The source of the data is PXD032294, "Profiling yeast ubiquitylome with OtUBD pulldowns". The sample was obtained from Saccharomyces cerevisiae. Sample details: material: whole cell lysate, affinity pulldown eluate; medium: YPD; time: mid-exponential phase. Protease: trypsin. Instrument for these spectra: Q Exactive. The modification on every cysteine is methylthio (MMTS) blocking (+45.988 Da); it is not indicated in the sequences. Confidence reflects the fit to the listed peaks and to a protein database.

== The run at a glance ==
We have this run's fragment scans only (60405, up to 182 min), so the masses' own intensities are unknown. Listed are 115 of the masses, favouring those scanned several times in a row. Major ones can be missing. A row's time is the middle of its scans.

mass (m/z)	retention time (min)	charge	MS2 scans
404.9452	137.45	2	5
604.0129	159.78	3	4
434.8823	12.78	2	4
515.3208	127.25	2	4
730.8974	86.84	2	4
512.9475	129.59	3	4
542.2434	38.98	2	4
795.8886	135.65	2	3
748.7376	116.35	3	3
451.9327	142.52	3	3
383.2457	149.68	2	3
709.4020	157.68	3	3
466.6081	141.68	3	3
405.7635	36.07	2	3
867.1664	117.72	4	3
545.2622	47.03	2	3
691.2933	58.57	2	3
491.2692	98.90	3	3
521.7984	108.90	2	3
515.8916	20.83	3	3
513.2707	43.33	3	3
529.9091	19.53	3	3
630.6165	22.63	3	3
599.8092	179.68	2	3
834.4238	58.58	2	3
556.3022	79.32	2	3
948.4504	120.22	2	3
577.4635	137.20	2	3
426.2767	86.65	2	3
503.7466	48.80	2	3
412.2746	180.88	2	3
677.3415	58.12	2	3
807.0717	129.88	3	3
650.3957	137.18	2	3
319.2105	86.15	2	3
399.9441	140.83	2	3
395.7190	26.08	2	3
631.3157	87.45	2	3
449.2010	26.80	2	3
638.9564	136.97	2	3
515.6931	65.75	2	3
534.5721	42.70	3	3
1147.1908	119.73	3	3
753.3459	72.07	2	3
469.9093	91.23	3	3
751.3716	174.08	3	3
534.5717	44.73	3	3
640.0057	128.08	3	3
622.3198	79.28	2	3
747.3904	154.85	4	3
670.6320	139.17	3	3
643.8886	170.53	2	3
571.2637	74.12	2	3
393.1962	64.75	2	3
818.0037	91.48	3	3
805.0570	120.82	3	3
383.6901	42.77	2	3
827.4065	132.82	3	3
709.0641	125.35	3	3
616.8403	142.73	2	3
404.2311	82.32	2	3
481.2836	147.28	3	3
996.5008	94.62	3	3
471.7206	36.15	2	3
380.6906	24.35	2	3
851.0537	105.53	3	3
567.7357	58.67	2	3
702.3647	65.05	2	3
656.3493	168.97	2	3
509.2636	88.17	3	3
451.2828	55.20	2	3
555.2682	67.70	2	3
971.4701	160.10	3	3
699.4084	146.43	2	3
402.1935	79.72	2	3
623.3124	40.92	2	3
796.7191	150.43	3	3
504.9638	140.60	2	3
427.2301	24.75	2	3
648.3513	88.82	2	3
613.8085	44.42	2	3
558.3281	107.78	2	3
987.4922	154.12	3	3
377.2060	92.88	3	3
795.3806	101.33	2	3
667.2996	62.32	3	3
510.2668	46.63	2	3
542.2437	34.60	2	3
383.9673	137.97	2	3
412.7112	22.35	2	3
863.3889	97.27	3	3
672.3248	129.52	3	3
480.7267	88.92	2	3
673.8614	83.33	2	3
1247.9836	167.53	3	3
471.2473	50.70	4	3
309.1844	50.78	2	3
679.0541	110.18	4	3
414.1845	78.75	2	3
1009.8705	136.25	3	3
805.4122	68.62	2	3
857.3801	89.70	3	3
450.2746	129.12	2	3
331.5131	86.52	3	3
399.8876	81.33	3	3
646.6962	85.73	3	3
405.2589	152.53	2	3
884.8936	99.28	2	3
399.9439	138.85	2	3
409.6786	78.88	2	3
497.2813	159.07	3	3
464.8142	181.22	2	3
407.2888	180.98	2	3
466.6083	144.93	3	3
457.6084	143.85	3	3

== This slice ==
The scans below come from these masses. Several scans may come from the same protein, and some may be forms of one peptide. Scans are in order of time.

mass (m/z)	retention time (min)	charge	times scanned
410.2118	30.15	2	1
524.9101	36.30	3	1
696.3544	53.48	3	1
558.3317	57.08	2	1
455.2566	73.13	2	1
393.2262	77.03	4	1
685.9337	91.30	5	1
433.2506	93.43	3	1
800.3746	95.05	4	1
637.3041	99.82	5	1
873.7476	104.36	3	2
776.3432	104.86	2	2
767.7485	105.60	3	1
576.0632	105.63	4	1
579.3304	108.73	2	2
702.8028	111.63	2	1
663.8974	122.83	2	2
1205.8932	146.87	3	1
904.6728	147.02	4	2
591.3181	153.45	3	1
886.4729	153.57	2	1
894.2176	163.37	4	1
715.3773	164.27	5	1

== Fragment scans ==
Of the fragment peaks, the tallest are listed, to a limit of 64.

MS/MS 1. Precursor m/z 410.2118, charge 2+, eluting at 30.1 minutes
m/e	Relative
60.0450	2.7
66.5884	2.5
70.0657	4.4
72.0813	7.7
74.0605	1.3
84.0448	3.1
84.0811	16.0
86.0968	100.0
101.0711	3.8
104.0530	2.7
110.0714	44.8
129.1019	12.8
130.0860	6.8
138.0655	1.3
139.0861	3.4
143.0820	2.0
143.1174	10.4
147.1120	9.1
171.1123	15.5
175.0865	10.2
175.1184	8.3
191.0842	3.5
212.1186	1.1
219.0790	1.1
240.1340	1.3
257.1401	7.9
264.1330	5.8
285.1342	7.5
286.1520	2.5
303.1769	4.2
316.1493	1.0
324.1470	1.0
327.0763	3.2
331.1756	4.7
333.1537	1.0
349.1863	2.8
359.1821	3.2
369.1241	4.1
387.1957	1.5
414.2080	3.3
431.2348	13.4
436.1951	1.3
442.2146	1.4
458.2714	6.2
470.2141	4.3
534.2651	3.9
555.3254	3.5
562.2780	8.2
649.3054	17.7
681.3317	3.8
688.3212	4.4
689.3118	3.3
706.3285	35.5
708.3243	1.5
Shortlist:
* LGSMQQR (confidence 99%)
Fragment matches:
- 175.1184: y1
- 303.1769: y2
- 431.2348: y3
- 562.2780: y4
- 649.3054: y5
- 706.3285: y6
- 171.1123: b2
- 286.1520: y2-NH3
- 414.2080: y3-NH3
- 316.1493: y5-H2O²⁺
- 688.3212: y6-H2O
- 240.1340: b3-H2O
- 143.1174: a2
- 191.0842: internal SM-CO
- 219.0790: internal SM
- 60.0450: imm. S
- 84.0448: imm. Q-NH3
- 86.0968: imm. L/I
- 101.0711: imm. Q
- 104.0530: imm. M

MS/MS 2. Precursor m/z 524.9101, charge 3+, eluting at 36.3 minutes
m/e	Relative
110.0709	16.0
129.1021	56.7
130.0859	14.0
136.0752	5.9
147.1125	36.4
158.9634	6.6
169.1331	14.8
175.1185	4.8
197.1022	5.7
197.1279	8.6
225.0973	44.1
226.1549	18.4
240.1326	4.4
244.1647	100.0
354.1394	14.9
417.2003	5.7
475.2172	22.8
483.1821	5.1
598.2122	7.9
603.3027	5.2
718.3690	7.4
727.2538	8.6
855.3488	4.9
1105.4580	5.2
Shortlist:
* SHEEN(+0.98)EKPVYDPK (confidence 98%)
Fragment matches:
- 147.1125: y1
- 244.1647: y2
- 718.3690: y6
- 225.0973: b2
- 354.1394: b3
- 483.1821: b4
- 598.2122: b5
- 727.2538: b6
- 855.3488: b7
- 129.1021: y1-H2O
- 130.0859: y1-NH3
- 226.1549: y2-H2O
- 197.1022: a2
- 169.1331: internal PV-CO
- 197.1279: internal PV
- 475.2172: internal PVYD
- 110.0709: imm. H
- 136.0752: imm. Y

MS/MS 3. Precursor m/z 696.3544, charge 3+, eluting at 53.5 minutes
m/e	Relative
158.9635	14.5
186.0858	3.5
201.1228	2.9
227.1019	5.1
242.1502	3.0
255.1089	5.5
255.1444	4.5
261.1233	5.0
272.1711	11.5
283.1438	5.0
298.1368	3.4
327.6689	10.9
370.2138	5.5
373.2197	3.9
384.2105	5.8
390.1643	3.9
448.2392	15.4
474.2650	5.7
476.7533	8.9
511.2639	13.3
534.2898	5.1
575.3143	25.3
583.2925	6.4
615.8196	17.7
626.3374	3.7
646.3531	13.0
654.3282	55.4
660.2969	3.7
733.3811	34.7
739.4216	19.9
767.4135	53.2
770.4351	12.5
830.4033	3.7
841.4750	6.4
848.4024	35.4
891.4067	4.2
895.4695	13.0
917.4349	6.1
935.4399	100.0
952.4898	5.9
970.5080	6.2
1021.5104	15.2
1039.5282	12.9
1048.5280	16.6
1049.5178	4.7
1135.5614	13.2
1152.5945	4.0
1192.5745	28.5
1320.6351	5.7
Shortlist:
* RHSTTAIQGSISDSATTTPR (confidence 99%)
Fragment matches:
- 272.1711: y2
- 373.2197: y3
- 474.2650: y4
- 575.3143: y5
- 646.3531: y6
- 733.3811: y7
- 848.4024: y8
- 935.4399: y9
- 1048.5280: y10
- 1135.5614: y11
- 1192.5745: y12
- 1320.6351: y13
- 583.2925: b5
- 654.3282: b6
- 327.6689: b6²⁺
- 767.4135: b7
- 384.2105: b7²⁺
- 895.4695: b8
- 448.2392: b8²⁺
- 952.4898: b9
- 476.7533: b9²⁺
- 1039.5282: b10
- 1152.5945: b11
- 255.1444: y2-NH3
- 830.4033: y8-H2O
- 917.4349: y9-H2O
- 283.1438: b5-H2O²⁺
- 1021.5104: b10-H2O
- 511.2639: b10-H2O²⁺
- 626.3374: a6
- 739.4216: a7
- 186.0858: internal QG
- 201.1228: internal SI
- 242.1502: internal IQ

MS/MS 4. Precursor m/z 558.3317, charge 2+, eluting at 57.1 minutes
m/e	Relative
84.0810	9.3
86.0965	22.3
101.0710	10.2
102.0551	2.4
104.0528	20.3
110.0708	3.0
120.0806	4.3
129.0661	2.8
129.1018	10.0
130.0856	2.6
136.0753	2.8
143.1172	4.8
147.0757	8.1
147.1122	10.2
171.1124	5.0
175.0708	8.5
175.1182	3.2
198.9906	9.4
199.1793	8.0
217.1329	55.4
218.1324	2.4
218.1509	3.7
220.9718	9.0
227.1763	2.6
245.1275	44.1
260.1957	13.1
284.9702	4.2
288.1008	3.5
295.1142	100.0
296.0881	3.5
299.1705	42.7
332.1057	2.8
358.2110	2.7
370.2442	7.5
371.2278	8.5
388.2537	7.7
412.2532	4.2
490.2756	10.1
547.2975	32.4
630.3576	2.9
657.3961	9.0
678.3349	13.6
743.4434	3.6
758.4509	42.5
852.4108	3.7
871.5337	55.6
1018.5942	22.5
Shortlist:
* PFITSRPVAK (confidence 99%)
Fragment matches:
- 147.1122: y1
- 218.1509: y2
- 657.3961: y6
- 758.4509: y7
- 871.5337: y8
- 1018.5942: y9
- 245.1275: b2
- 358.2110: b3
- 129.1018: y1-H2O
- 130.0856: y1-NH3
- 217.1329: a2
- 143.1172: internal VA-CO
- 171.1124: internal VA
- 84.0810: imm. K-NH3
- 86.0965: imm. L/I
- 120.0806: imm. F

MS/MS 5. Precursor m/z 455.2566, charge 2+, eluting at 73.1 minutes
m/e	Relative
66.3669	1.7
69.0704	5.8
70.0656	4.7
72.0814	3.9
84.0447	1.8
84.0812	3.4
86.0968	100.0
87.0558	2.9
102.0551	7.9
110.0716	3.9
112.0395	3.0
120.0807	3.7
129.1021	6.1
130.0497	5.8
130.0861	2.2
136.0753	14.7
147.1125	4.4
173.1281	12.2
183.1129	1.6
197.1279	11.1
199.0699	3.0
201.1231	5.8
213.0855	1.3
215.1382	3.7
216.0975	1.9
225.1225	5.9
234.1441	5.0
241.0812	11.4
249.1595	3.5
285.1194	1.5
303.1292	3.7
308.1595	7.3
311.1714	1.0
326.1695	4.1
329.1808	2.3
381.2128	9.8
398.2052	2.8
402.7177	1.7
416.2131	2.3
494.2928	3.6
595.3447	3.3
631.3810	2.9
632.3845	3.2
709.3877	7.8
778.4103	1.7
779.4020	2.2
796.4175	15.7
Shortlist:
* ISNTLFSK (confidence 99%)
Fragment matches:
- 147.1125: y1
- 234.1441: y2
- 381.2128: y3
- 494.2928: y4
- 595.3447: y5
- 709.3877: y6
- 796.4175: y7
- 201.1231: b2
- 416.2131: b4
- 129.1021: y1-H2O
- 130.0861: y1-NH3
- 778.4103: y7-H2O
- 183.1129: b2-H2O
- 398.2052: b4-H2O
- 173.1281: a2
- 197.1279: internal TL-H2O
- 215.1382: internal TL
- 216.0975: internal NT
- 285.1194: internal SNT-H2O
- 303.1292: internal SNT
- 311.1714: internal NTL-H2O
- 329.1808: internal NTL
- 84.0812: imm. K-NH3
- 86.0968: imm. L/I
- 87.0558: imm. N
- 120.0807: imm. F

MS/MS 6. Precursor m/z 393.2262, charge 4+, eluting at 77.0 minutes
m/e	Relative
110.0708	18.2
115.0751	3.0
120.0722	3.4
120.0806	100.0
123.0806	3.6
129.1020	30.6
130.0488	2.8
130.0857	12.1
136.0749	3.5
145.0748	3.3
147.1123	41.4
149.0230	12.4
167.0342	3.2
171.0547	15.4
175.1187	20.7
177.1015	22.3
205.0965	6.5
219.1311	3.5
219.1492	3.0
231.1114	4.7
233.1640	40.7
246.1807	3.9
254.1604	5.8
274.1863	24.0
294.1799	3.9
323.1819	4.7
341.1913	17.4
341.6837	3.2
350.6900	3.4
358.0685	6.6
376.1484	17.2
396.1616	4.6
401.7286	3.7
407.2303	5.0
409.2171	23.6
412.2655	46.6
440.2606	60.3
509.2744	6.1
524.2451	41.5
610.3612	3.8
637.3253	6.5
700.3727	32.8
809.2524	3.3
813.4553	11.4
Shortlist:
* RPSVIGFLSGHKGSK (confidence 99%)
Fragment matches:
- 147.1123: y1
- 700.3727: y7
- 350.6900: y7²⁺
- 813.4553: y8
- 407.2303: y8²⁺
- 509.2744: y10²⁺
- 254.1604: b2
- 341.1913: b3
- 440.2606: b4
- 610.3612: b6
- 129.1020: y1-H2O
- 130.0857: y1-NH3
- 341.6837: y7-H2O²⁺
- 323.1819: b3-H2O
- 412.2655: a4
- 177.1015: internal GF-CO
- 205.0965: internal GF
- 110.0708: imm. H
- 120.0806: imm. F

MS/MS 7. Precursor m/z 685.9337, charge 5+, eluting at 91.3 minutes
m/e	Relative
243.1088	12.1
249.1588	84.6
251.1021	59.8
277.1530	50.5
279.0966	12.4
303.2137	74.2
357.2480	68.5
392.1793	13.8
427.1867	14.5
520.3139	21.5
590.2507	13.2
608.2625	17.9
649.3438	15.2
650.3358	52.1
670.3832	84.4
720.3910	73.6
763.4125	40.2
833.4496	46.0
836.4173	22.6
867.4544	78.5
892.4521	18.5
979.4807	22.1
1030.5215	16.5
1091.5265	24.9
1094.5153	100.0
Shortlist:
* VKNHLHM(+15.99)SSHQLKNEESGEEDIFAEYPIK (confidence 60%)
Fragment matches:
- 357.2480: y3
- 520.3139: y4
- 649.3438: y5
- 720.3910: y6
- 867.4544: y7

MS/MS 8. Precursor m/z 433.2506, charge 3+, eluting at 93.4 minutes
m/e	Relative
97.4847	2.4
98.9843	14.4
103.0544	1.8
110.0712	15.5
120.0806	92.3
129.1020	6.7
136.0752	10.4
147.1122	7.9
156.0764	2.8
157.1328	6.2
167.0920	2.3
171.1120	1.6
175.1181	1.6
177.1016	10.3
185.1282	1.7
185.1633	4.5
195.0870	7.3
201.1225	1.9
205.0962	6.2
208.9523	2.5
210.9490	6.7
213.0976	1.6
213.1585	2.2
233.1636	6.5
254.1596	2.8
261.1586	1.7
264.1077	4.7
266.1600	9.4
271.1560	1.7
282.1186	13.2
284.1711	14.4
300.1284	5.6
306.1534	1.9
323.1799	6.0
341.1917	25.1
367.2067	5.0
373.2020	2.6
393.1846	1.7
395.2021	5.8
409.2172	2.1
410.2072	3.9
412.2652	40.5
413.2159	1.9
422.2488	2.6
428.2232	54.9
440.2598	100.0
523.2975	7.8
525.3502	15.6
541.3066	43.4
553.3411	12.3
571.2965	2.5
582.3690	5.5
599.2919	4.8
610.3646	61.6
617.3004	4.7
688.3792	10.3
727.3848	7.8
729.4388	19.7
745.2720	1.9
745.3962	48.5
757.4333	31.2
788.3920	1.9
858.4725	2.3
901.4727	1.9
Relative to scan 6, the neutral mass is about 272.15 Da lighter. The peaks in common include that scan's b2, b3, b4, b6 and y1. Moved by the same mass, divided by the ion's charge: that scan's y7 to 428.2232 (y4 here), y8 to 541.3066 (y5 here), y8²⁺ to 271.1560 (y5²⁺ here), y10²⁺ to 373.2020 (y7²⁺ here).
Shortlist:
* RPSVIGFLSGHK (confidence 99%)
Fragment matches:
- 147.1122: y1
- 284.1711: y2
- 428.2232: y4
- 541.3066: y5
- 271.1560: y5²⁺
- 688.3792: y6
- 745.3962: y7
- 373.2020: y7²⁺
- 858.4725: y8
- 254.1596: b2
- 341.1917: b3
- 440.2598: b4
- 553.3411: b5
- 610.3646: b6
- 757.4333: b7
- 129.1020: y1-H2O
- 266.1600: y2-H2O
- 523.2975: y5-H2O
- 727.3848: y7-H2O
- 323.1799: b3-H2O
- 422.2488: b4-H2O
- 412.2652: a4
- 525.3502: a5
- 582.3690: a6
- 729.4388: a7
- 167.0920: internal GH-CO
- 171.1120: internal IG
- 177.1016: internal GF-CO
- 185.1633: internal VI-CO
- 195.0870: internal GH
- 201.1225: internal LS
- 205.0962: internal GF
- 213.1585: internal VI
- 233.1636: internal FL-CO
- 261.1586: internal FL
- 264.1077: internal SGH-H2O
- 282.1186: internal SGH
- 395.2021: internal LSGH
- 110.0712: imm. H
- 120.0806: imm. F

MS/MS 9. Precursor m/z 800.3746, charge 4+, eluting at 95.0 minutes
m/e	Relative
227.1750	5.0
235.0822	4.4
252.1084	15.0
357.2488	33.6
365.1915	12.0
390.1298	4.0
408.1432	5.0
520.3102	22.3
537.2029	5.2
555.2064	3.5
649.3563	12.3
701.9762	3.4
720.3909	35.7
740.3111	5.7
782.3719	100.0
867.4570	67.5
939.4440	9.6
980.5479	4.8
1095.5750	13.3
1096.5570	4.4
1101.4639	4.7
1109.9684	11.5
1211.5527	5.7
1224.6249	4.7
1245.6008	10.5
Shortlist:
* NHLHM(+15.99)SSHQLKNEESGEEDIFAEYPIK (confidence 90%)
Fragment matches:
- 357.2488: y3
- 520.3102: y4
- 649.3563: y5
- 720.3909: y6
- 867.4570: y7
- 980.5479: y8
- 1095.5750: y9
- 1224.6249: y10
- 252.1084: b2
- 365.1915: b3
- 701.9762: b18³⁺
- 1109.9684: b19²⁺
- 740.3111: b19³⁺
- 235.0822: b2-NH3
- 1101.4639: b19-NH3²⁺

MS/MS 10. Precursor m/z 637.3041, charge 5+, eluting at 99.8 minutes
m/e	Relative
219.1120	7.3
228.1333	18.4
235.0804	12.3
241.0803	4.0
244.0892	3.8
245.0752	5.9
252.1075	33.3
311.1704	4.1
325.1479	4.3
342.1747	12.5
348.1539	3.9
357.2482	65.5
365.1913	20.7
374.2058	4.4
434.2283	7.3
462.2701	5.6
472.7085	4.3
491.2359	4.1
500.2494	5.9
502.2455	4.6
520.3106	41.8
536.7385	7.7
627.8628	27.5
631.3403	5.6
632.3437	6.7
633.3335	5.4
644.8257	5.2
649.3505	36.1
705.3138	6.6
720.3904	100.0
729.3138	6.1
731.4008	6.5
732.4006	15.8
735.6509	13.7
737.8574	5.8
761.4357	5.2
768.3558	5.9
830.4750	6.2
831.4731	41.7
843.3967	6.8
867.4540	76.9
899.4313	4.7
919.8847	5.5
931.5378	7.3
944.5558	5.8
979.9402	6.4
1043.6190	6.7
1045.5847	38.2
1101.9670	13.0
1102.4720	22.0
Against scan 9, the neutral mass is about 15.99 Da lighter. Recurring here: that scan's b2, b3, y3, y4, y5, y6 and y7. Moved by the same mass, divided by the ion's charge: that scan's b19²⁺ to 1101.9670.
Shortlist:
* NHLHMSSHQLKNEESGEEDIFAEYPIK (confidence 99%)
Fragment matches:
- 357.2482: y3
- 520.3106: y4
- 649.3505: y5
- 720.3904: y6
- 867.4540: y7
- 434.2283: y7²⁺
- 252.1075: b2
- 365.1913: b3
- 502.2455: b4
- 472.7085: b8²⁺
- 536.7385: b9²⁺
- 843.3967: b14²⁺
- 979.9402: b17²⁺
- 1101.9670: b19²⁺
- 631.3403: y5-H2O
- 235.0804: b2-NH3
- 219.1120: internal FA
- 244.0892: internal NE
- 245.0752: internal ED
- 348.1539: internal FAE
- 374.2058: internal YPI
- 1102.4720: b19²⁺+i

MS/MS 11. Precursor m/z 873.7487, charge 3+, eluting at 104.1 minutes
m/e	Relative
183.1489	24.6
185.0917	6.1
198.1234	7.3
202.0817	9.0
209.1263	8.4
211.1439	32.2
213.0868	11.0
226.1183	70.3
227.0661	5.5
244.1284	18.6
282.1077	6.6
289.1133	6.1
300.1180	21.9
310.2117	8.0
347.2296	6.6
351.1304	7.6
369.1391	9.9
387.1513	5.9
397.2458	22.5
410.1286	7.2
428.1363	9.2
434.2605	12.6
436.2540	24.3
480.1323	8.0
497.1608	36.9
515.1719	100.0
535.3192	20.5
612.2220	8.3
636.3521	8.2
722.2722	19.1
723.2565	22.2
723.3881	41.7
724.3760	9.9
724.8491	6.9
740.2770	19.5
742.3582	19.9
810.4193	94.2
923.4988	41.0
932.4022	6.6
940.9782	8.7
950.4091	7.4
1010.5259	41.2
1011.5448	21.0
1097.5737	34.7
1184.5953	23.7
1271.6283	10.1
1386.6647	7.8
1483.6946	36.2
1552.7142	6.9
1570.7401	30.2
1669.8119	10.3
Shortlist:
* (-17.03)-QDSNSPQPIVSPDSSSSLSSTTSSLK (confidence 99%)
Fragment matches:
- 347.2296: y3
- 434.2605: y4
- 535.3192: y5
- 636.3521: y6
- 723.3881: y7
- 810.4193: y8
- 923.4988: y9
- 1010.5259: y10
- 1097.5737: y11
- 1184.5953: y12
- 1271.6283: y13
- 1386.6647: y14
- 1483.6946: y15
- 742.3582: y15²⁺
- 1570.7401: y16
- 1669.8119: y17
- 227.0661: b2
- 428.1363: b4
- 515.1719: b5
- 612.2220: b6
- 740.2770: b7
- 950.4091: b9
- 1552.7142: y16-H2O
- 410.1286: b4-H2O
- 497.1608: b5-H2O
- 722.2722: b7-H2O
- 723.2565: b7-NH3
- 932.4022: b9-H2O
- 183.1489: internal PI-CO
- 185.0917: internal SP
- 198.1234: internal PQ-CO
- 202.0817: internal SN
- 211.1439: internal PI
- 213.0868: internal PD
- 226.1183: internal PQ
- 282.1077: internal SPD-H2O
- 289.1133: internal SNS
- 300.1180: internal SPD
- 310.2117: internal PIV
- 387.1513: internal SPDS
- 397.2458: internal PIVS
- 436.2540: internal PQPI

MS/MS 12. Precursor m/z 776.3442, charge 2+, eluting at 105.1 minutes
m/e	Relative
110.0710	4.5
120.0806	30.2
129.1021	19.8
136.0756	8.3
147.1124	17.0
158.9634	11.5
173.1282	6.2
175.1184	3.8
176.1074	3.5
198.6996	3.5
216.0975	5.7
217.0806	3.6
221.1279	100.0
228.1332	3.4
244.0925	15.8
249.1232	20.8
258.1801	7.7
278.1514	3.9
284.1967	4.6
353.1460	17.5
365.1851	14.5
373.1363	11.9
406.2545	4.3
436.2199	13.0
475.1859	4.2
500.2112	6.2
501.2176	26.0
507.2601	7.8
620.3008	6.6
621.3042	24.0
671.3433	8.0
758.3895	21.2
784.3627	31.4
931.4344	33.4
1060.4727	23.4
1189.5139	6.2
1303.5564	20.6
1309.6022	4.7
Shortlist:
* TFNEEFYNAASMK (confidence 99%)
Fragment matches:
- 147.1124: y1
- 278.1514: y2
- 365.1851: y3
- 436.2199: y4
- 507.2601: y5
- 621.3042: y6
- 784.3627: y7
- 931.4344: y8
- 1060.4727: y9
- 1189.5139: y10
- 1303.5564: y11
- 249.1232: b2
- 129.1021: y1-H2O
- 475.1859: b4-NH3
- 221.1279: a2
- 216.0975: internal NE-CO
- 244.0925: internal NE
- 373.1363: internal NEE
- 120.0806: imm. F
- 136.0756: imm. Y

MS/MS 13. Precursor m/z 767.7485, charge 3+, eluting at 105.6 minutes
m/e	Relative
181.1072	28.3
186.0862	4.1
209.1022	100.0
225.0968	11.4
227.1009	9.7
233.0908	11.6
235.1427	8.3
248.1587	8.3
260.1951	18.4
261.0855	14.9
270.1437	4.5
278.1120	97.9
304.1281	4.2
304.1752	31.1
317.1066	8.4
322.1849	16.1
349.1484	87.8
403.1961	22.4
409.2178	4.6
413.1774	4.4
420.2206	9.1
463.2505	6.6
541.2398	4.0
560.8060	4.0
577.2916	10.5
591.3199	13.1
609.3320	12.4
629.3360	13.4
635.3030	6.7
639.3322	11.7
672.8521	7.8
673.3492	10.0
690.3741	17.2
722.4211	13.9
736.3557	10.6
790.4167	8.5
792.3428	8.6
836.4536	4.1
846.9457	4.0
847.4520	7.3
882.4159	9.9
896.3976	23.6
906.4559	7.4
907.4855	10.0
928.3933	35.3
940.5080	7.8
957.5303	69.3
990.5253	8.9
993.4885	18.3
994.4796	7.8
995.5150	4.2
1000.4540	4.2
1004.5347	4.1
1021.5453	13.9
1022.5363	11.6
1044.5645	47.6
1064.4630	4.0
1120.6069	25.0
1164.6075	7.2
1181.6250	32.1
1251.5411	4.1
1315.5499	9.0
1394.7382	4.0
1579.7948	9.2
Shortlist:
* HALSSLLGGANVHSPAVLNNTTK (confidence 99%)
Fragment matches:
- 248.1587: y2
- 463.2505: y4
- 577.2916: y5
- 690.3741: y6
- 957.5303: y9
- 1044.5645: y10
- 1181.6250: y11
- 591.3199: y11²⁺
- 1394.7382: y13
- 1579.7948: y16
- 790.4167: y16²⁺
- 846.9457: y17²⁺
- 990.5253: y20²⁺
- 209.1022: b2
- 322.1849: b3
- 409.2178: b4
- 609.3320: b6
- 722.4211: b7
- 836.4536: b9
- 907.4855: b10
- 1021.5453: b11
- 1120.6069: b12
- 560.8060: b12²⁺
- 629.3360: b13²⁺
- 672.8521: b14²⁺
- 673.3492: y6-NH3
- 940.5080: y9-NH3
- 1164.6075: y11-NH3
- 304.1752: b3-H2O
- 181.1072: a2
- 186.0862: internal AN
- 225.0968: internal HS
- 847.4520: y17²⁺+i
Another precursor seems to contribute: YNAVPEWQNHYM(+15.99)DYSELK (3+), giving y2 260.1951, b2 278.1120, b3 349.1484, y5 639.3322, y8 1064.4630, y10 1315.5499

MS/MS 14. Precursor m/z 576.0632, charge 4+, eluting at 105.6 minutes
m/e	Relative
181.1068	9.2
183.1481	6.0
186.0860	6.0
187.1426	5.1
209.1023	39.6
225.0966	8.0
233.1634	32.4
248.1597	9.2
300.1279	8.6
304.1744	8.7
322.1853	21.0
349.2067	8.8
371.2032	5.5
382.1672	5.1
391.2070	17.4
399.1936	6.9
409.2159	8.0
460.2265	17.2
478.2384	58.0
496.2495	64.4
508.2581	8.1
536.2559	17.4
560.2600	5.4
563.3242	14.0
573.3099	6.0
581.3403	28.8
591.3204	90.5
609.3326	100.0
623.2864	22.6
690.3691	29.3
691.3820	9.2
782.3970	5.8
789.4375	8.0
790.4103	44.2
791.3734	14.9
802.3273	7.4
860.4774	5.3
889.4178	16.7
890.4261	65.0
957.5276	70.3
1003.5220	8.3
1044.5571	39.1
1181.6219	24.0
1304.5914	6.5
The same neutral mass as scan 13, in a different charge state and at about the same time. The peaks in common include scan 13's b6, y2, y6, y9, y10, y11, y11²⁺ and y16²⁺.
Shortlist:
* HALSSLLGGANVHSPAVLNNTTK (confidence 99%)
Fragment matches:
- 248.1597: y2
- 349.2067: y3
- 690.3691: y6
- 789.4375: y7
- 860.4774: y8
- 957.5276: y9
- 1044.5571: y10
- 1181.6219: y11
- 591.3204: y11²⁺
- 790.4103: y16²⁺
- 209.1023: b2
- 322.1853: b3
- 409.2159: b4
- 496.2495: b5
- 609.3326: b6
- 560.2600: y5-NH3
- 304.1744: b3-H2O
- 391.2070: b4-H2O
- 478.2384: b5-H2O
- 1003.5220: b11-H2O
- 181.1068: a2
- 581.3403: a6
- 186.0860: internal AN
- 225.0966: internal HS
- 300.1279: internal GGAN

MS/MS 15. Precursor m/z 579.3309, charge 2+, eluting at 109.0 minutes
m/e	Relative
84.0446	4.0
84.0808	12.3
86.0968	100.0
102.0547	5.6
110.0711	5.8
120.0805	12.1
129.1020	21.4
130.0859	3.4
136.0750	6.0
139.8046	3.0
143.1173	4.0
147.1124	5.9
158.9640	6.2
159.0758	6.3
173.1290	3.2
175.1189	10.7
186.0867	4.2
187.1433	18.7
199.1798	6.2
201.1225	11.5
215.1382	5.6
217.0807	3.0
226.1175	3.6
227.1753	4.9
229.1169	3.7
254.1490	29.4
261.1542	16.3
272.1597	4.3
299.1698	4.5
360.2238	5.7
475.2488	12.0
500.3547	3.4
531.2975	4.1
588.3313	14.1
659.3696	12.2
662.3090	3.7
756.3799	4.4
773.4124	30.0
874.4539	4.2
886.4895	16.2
Shortlist:
* ASLLNAIDVNK (confidence 99%)
Fragment matches:
- 147.1124: y1
- 261.1542: y2
- 360.2238: y3
- 475.2488: y4
- 588.3313: y5
- 659.3696: y6
- 773.4124: y7
- 886.4895: y8
- 159.0758: b2
- 272.1597: b3
- 129.1020: y1-H2O
- 130.0859: y1-NH3
- 756.3799: y7-NH3
- 254.1490: b3-H2O
- 173.1290: internal SL-CO
- 186.0867: internal NA
- 199.1798: internal LL-CO
- 201.1225: internal SL
- 227.1753: internal LL
- 229.1169: internal ID
- 299.1698: internal LNA
- 84.0808: imm. K-NH3
- 86.0968: imm. L/I

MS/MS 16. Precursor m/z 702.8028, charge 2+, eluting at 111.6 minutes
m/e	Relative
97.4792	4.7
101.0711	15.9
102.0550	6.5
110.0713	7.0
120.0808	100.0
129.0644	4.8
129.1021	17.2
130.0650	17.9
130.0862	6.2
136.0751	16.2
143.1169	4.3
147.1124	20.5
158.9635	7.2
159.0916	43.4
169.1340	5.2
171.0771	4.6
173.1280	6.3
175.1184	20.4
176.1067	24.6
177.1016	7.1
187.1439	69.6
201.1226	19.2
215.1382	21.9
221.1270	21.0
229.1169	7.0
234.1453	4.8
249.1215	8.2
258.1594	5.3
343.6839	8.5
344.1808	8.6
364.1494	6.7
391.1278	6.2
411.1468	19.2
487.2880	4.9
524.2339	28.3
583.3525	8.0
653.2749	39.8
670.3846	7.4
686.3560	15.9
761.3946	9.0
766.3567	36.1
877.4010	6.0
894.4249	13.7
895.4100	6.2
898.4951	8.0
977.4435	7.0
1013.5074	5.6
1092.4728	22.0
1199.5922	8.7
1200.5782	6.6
Shortlist:
* FTDM(+15.99)QLELCSR (confidence 99%)
Fragment matches:
- 175.1184: y1
- 411.1468: y3
- 524.2339: y4
- 653.2749: y5
- 766.3567: y6
- 894.4249: y7
- 249.1215: b2
- 364.1494: b3
- 1092.4728: y9-CH4SO
- 221.1270: a2
- 391.1278: internal DM(+15.99)Q
- 101.0711: imm. Q
- 102.0550: imm. E
- 120.0808: imm. F

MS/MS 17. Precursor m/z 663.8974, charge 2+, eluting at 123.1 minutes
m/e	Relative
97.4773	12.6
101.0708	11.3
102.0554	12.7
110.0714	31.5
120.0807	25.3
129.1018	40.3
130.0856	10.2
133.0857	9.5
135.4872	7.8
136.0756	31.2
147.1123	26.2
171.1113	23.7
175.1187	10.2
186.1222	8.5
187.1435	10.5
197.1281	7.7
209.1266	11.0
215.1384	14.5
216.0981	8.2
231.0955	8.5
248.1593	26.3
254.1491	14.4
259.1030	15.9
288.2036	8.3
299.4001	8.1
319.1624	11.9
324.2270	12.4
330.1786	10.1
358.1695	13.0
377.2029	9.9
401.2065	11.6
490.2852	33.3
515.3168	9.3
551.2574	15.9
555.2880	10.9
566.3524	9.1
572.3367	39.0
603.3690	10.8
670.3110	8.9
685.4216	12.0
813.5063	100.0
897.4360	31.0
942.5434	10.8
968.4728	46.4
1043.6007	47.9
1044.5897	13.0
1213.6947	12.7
Shortlist:
* LGITEPIIIETK (confidence 99%)
Fragment matches:
- 147.1123: y1
- 248.1593: y2
- 377.2029: y3
- 490.2852: y4
- 603.3690: y5
- 813.5063: y7
- 942.5434: y8
- 1043.6007: y9
- 1213.6947: y11
- 171.1113: b2
- 129.1018: y1-H2O
- 130.0856: y1-NH3
- 324.2270: internal PII
- 566.3524: internal PIIIE
- 102.0554: imm. E

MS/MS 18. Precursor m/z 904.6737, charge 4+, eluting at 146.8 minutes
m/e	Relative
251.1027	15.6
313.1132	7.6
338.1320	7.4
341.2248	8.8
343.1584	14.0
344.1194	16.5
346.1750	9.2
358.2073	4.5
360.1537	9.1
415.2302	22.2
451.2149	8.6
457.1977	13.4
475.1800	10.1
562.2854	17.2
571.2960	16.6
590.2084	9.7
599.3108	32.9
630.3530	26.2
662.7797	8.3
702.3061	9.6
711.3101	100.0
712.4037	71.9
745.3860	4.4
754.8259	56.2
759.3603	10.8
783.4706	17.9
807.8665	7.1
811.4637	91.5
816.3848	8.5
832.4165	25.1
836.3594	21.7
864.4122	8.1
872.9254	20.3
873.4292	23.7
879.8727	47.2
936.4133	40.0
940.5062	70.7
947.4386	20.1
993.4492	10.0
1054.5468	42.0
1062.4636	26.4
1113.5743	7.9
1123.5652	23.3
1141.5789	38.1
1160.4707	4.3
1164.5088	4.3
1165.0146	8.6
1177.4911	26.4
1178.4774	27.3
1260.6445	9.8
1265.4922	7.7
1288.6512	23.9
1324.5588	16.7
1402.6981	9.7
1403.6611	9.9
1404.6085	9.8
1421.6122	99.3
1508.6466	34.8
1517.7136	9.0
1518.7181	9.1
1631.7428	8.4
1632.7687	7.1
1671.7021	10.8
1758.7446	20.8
Shortlist:
* ALREEIVENSFNDNLLSYSPFDDDSDSKGNPK (confidence 99%)
Fragment matches:
- 358.2073: y3
- 415.2302: y4
- 630.3530: y6
- 745.3860: y7
- 832.4165: y8
- 947.4386: y9
- 1062.4636: y10
- 1177.4911: y11
- 1324.5588: y12
- 662.7797: y12²⁺
- 1421.6122: y13
- 711.3101: y13²⁺
- 1508.6466: y14
- 754.8259: y14²⁺
- 1671.7021: y15
- 836.3594: y15²⁺
- 1758.7446: y16
- 879.8727: y16²⁺
- 936.4133: y17²⁺
- 1164.5088: y21²⁺
- 341.2248: b3
- 599.3108: b5
- 712.4037: b6
- 811.4637: b7
- 940.5062: b8
- 1054.5468: b9
- 1141.5789: b10
- 571.2960: b10²⁺
- 1288.6512: b11
- 1402.6981: b12
- 1517.7136: b13
- 759.3603: b13²⁺
- 1631.7428: b14
- 816.3848: b14²⁺
- 872.9254: b15²⁺
- 1160.4707: y11-NH3
- 702.3061: y13-H2O²⁺
- 1123.5652: b10-H2O
- 562.2854: b10-H2O²⁺
- 807.8665: b14-NH3²⁺
- 864.4122: b15-NH3²⁺
- 783.4706: a7
- 251.1027: internal SY
- 338.1320: internal SYS
- 343.1584: internal VEN
- 344.1194: internal NDN
- 360.1537: internal PFD
- 451.2149: internal LSYS
- 475.1800: internal PFDD
- 590.2084: internal PFDDD
- 873.4292: b15²⁺+i
- 1165.0146: y21²⁺+i
- 1518.7181: b13+i

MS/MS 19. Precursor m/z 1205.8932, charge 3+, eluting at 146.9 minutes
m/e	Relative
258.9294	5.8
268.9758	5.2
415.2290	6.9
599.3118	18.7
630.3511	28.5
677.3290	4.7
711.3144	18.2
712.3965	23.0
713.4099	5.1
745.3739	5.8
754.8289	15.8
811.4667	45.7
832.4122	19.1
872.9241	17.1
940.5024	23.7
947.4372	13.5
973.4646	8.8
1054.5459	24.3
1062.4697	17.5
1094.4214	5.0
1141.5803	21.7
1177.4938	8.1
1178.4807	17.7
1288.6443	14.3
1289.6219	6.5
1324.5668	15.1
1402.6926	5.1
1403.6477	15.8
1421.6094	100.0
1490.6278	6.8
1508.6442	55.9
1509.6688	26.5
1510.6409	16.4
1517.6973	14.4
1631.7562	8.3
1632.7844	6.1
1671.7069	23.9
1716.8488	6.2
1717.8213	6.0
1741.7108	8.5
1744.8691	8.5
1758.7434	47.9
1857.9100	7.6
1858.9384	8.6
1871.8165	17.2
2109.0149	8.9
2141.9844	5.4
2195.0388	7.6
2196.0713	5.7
The same neutral mass as scan 18, at another charge and at about the same time. The peaks in common include that scan's y11, y12, y13, y13²⁺, y14, y14²⁺, y15 and y16.
Shortlist:
* ALREEIVENSFNDNLLSYSPFDDDSDSKGNPK (confidence 99%)
Fragment matches:
- 415.2290: y4
- 630.3511: y6
- 745.3739: y7
- 832.4122: y8
- 947.4372: y9
- 1062.4697: y10
- 1177.4938: y11
- 1324.5668: y12
- 1421.6094: y13
- 711.3144: y13²⁺
- 1508.6442: y14
- 754.8289: y14²⁺
- 1671.7069: y15
- 1758.7434: y16
- 1871.8165: y17
- 599.3118: b5
- 712.3965: b6
- 811.4667: b7
- 940.5024: b8
- 1054.5459: b9
- 1141.5803: b10
- 1288.6443: b11
- 1402.6926: b12
- 1517.6973: b13
- 1631.7562: b14
- 1744.8691: b15
- 872.9241: b15²⁺
- 1857.9100: b16
- 2195.0388: b19
- 1490.6278: y14-H2O
- 1741.7108: y16-NH3
- 1716.8488: a15

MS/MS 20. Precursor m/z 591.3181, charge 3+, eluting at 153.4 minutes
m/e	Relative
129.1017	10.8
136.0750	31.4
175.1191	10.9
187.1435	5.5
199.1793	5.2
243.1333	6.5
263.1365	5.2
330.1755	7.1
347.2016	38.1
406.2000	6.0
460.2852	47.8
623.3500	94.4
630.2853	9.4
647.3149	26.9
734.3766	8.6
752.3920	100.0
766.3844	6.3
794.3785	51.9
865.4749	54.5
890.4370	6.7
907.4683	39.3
Shortlist:
* KFNEQFLIEYLTAR (confidence 99%)
Fragment matches:
- 175.1191: y1
- 347.2016: y3
- 460.2852: y4
- 623.3500: y5
- 752.3920: y6
- 865.4749: y7
- 647.3149: b5
- 794.3785: b6
- 907.4683: b7
- 330.1755: y3-NH3
- 734.3766: y6-H2O
- 630.2853: b5-NH3
- 890.4370: b7-NH3
- 766.3844: a6
- 243.1333: internal IE
- 136.0750: imm. Y

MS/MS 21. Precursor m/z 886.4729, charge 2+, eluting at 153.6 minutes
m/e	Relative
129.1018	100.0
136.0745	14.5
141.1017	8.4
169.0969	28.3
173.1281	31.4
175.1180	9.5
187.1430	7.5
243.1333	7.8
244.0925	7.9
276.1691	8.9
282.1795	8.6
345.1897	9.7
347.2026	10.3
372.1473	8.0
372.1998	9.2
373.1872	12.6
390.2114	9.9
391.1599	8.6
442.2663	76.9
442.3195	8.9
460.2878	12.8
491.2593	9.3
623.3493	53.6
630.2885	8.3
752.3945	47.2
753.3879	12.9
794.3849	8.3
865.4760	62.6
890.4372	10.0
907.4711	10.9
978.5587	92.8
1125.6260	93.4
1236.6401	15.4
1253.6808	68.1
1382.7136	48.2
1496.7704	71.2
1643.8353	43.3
The same neutral mass as scan 20, in a different charge state and at about the same time. Shared peaks include scan 20's b6, b7, y1, y3, y4, y5, y6 and y7.
Shortlist:
* KFNEQFLIEYLTAR (confidence 99%)
Fragment matches:
- 175.1180: y1
- 347.2026: y3
- 460.2878: y4
- 623.3493: y5
- 752.3945: y6
- 865.4760: y7
- 978.5587: y8
- 1125.6260: y9
- 1253.6808: y10
- 1382.7136: y11
- 1496.7704: y12
- 1643.8353: y13
- 276.1691: b2
- 390.2114: b3
- 794.3849: b6
- 907.4711: b7
- 1236.6401: y10-NH3
- 372.1998: b3-H2O
- 373.1872: b3-NH3
- 630.2885: b5-NH3
- 890.4372: b7-NH3
- 243.1333: internal IE
- 244.0925: internal NE
- 372.1473: internal NEQ
- 391.1599: internal FNE
- 136.0745: imm. Y

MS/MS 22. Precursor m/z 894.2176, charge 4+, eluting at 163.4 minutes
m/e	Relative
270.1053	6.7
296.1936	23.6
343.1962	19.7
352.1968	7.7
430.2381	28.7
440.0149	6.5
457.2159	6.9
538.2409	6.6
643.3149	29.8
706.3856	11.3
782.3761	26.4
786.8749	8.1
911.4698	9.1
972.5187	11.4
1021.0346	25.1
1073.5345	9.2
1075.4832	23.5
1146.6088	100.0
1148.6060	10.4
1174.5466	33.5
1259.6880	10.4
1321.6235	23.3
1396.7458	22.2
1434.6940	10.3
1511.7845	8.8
Shortlist:
* THLYQPGDYVFLVPVVFSN(+0.98)HIPETIYLPSAR (confidence 85%)
Fragment matches:
- 430.2381: y4
- 706.3856: y6
- 1146.6088: y10
- 1259.6880: y11
- 1396.7458: y12
- 1511.7845: y13
- 972.5187: y17²⁺
- 1021.0346: y18²⁺
- 352.1968: b3
- 643.3149: b5
- 1075.4832: b9
- 538.2409: b9²⁺
- 1174.5466: b10
- 1321.6235: b11
- 1434.6940: b12
- 270.1053: internal PGD
- 296.1936: internal VPV

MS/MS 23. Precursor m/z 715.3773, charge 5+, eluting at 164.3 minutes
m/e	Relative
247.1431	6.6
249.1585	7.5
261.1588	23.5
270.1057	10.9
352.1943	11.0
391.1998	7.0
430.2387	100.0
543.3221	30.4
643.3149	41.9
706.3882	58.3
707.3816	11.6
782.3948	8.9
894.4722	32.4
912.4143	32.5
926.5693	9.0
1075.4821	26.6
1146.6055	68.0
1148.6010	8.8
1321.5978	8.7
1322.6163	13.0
Relative to scan 22, the neutral mass is about 0.99 Da lighter. The peaks in common include that scan's b3, b5, b9, b11, y4, y6 and y10.
Shortlist:
* THLYQPGDYVFLVPVVFSNHIPETIYLPSAR (confidence 90%)
Fragment matches:
- 430.2387: y4
- 543.3221: y5
- 706.3882: y6
- 1146.6055: y10
- 352.1943: b3
- 643.3149: b5
- 912.4143: b8
- 1075.4821: b9
- 1321.5978: b11
- 247.1431: internal VF
- 261.1588: internal FL
- 270.1057: internal PGD

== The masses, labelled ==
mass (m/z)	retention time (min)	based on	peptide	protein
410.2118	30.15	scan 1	LGSMQQR	ECM21
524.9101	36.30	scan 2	SHEEN(+0.98)EKPVYDPK	ECM21
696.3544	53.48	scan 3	RHSTTAIQGSISDSATTTPR	ECM21
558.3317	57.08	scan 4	PFITSRPVAK	ECM21
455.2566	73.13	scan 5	ISNTLFSK	ECM21
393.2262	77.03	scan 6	RPSVIGFLSGHKGSK	ECM21
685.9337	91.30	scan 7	VKNHLHM(+15.99)SSHQLKNEESGEEDIFAEYPIK (uncertain)	ECM21, if the peptide is right
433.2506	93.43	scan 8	RPSVIGFLSGHK	ECM21
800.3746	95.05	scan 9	NHLHM(+15.99)SSHQLKNEESGEEDIFAEYPIK	ECM21
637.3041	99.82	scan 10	NHLHMSSHQLKNEESGEEDIFAEYPIK	ECM21
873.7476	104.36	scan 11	(-17.03)-QDSNSPQPIVSPDSSSSLSSTTSSLK	ECM21
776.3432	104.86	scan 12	TFNEEFYNAASMK	ECM21
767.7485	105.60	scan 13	HALSSLLGGANVHSPAVLNNTTK	ECM21
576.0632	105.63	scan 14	HALSSLLGGANVHSPAVLNNTTK	ECM21
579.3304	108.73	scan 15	ASLLNAIDVNK	ECM21
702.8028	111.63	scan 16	FTDM(+15.99)QLELCSR	ECM21
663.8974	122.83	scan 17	LGITEPIIIETK	ECM21
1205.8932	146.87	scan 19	ALREEIVENSFNDNLLSYSPFDDDSDSKGNPK	ECM21
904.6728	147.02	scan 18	ALREEIVENSFNDNLLSYSPFDDDSDSKGNPK	ECM21
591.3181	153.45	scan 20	KFNEQFLIEYLTAR	ECM21
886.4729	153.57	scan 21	KFNEQFLIEYLTAR	ECM21
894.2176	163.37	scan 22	THLYQPGDYVFLVPVVFSN(+0.98)HIPETIYLPSAR	ECM21
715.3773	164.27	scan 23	THLYQPGDYVFLVPVVFSNHIPETIYLPSAR	ECM21

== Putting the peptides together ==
- Scans 1, 2, 3, 4, 5, 6, 8, 9, 10, 11, 12, 13, 14, 15, 16, 17, 18, 19, 20, 21, 22 and 23: 17 peptides of Protein ECM21 (ECM21, P38167). These scans cover residues 2-11, 38-44, 52-74, 106-125, 191-204, 338-348, 362-374, 427-468, 488-513, 526-533, 536-562, 685-716, 719-730 and 773-800 of its 1117 residues. Scan 7 may belong here too.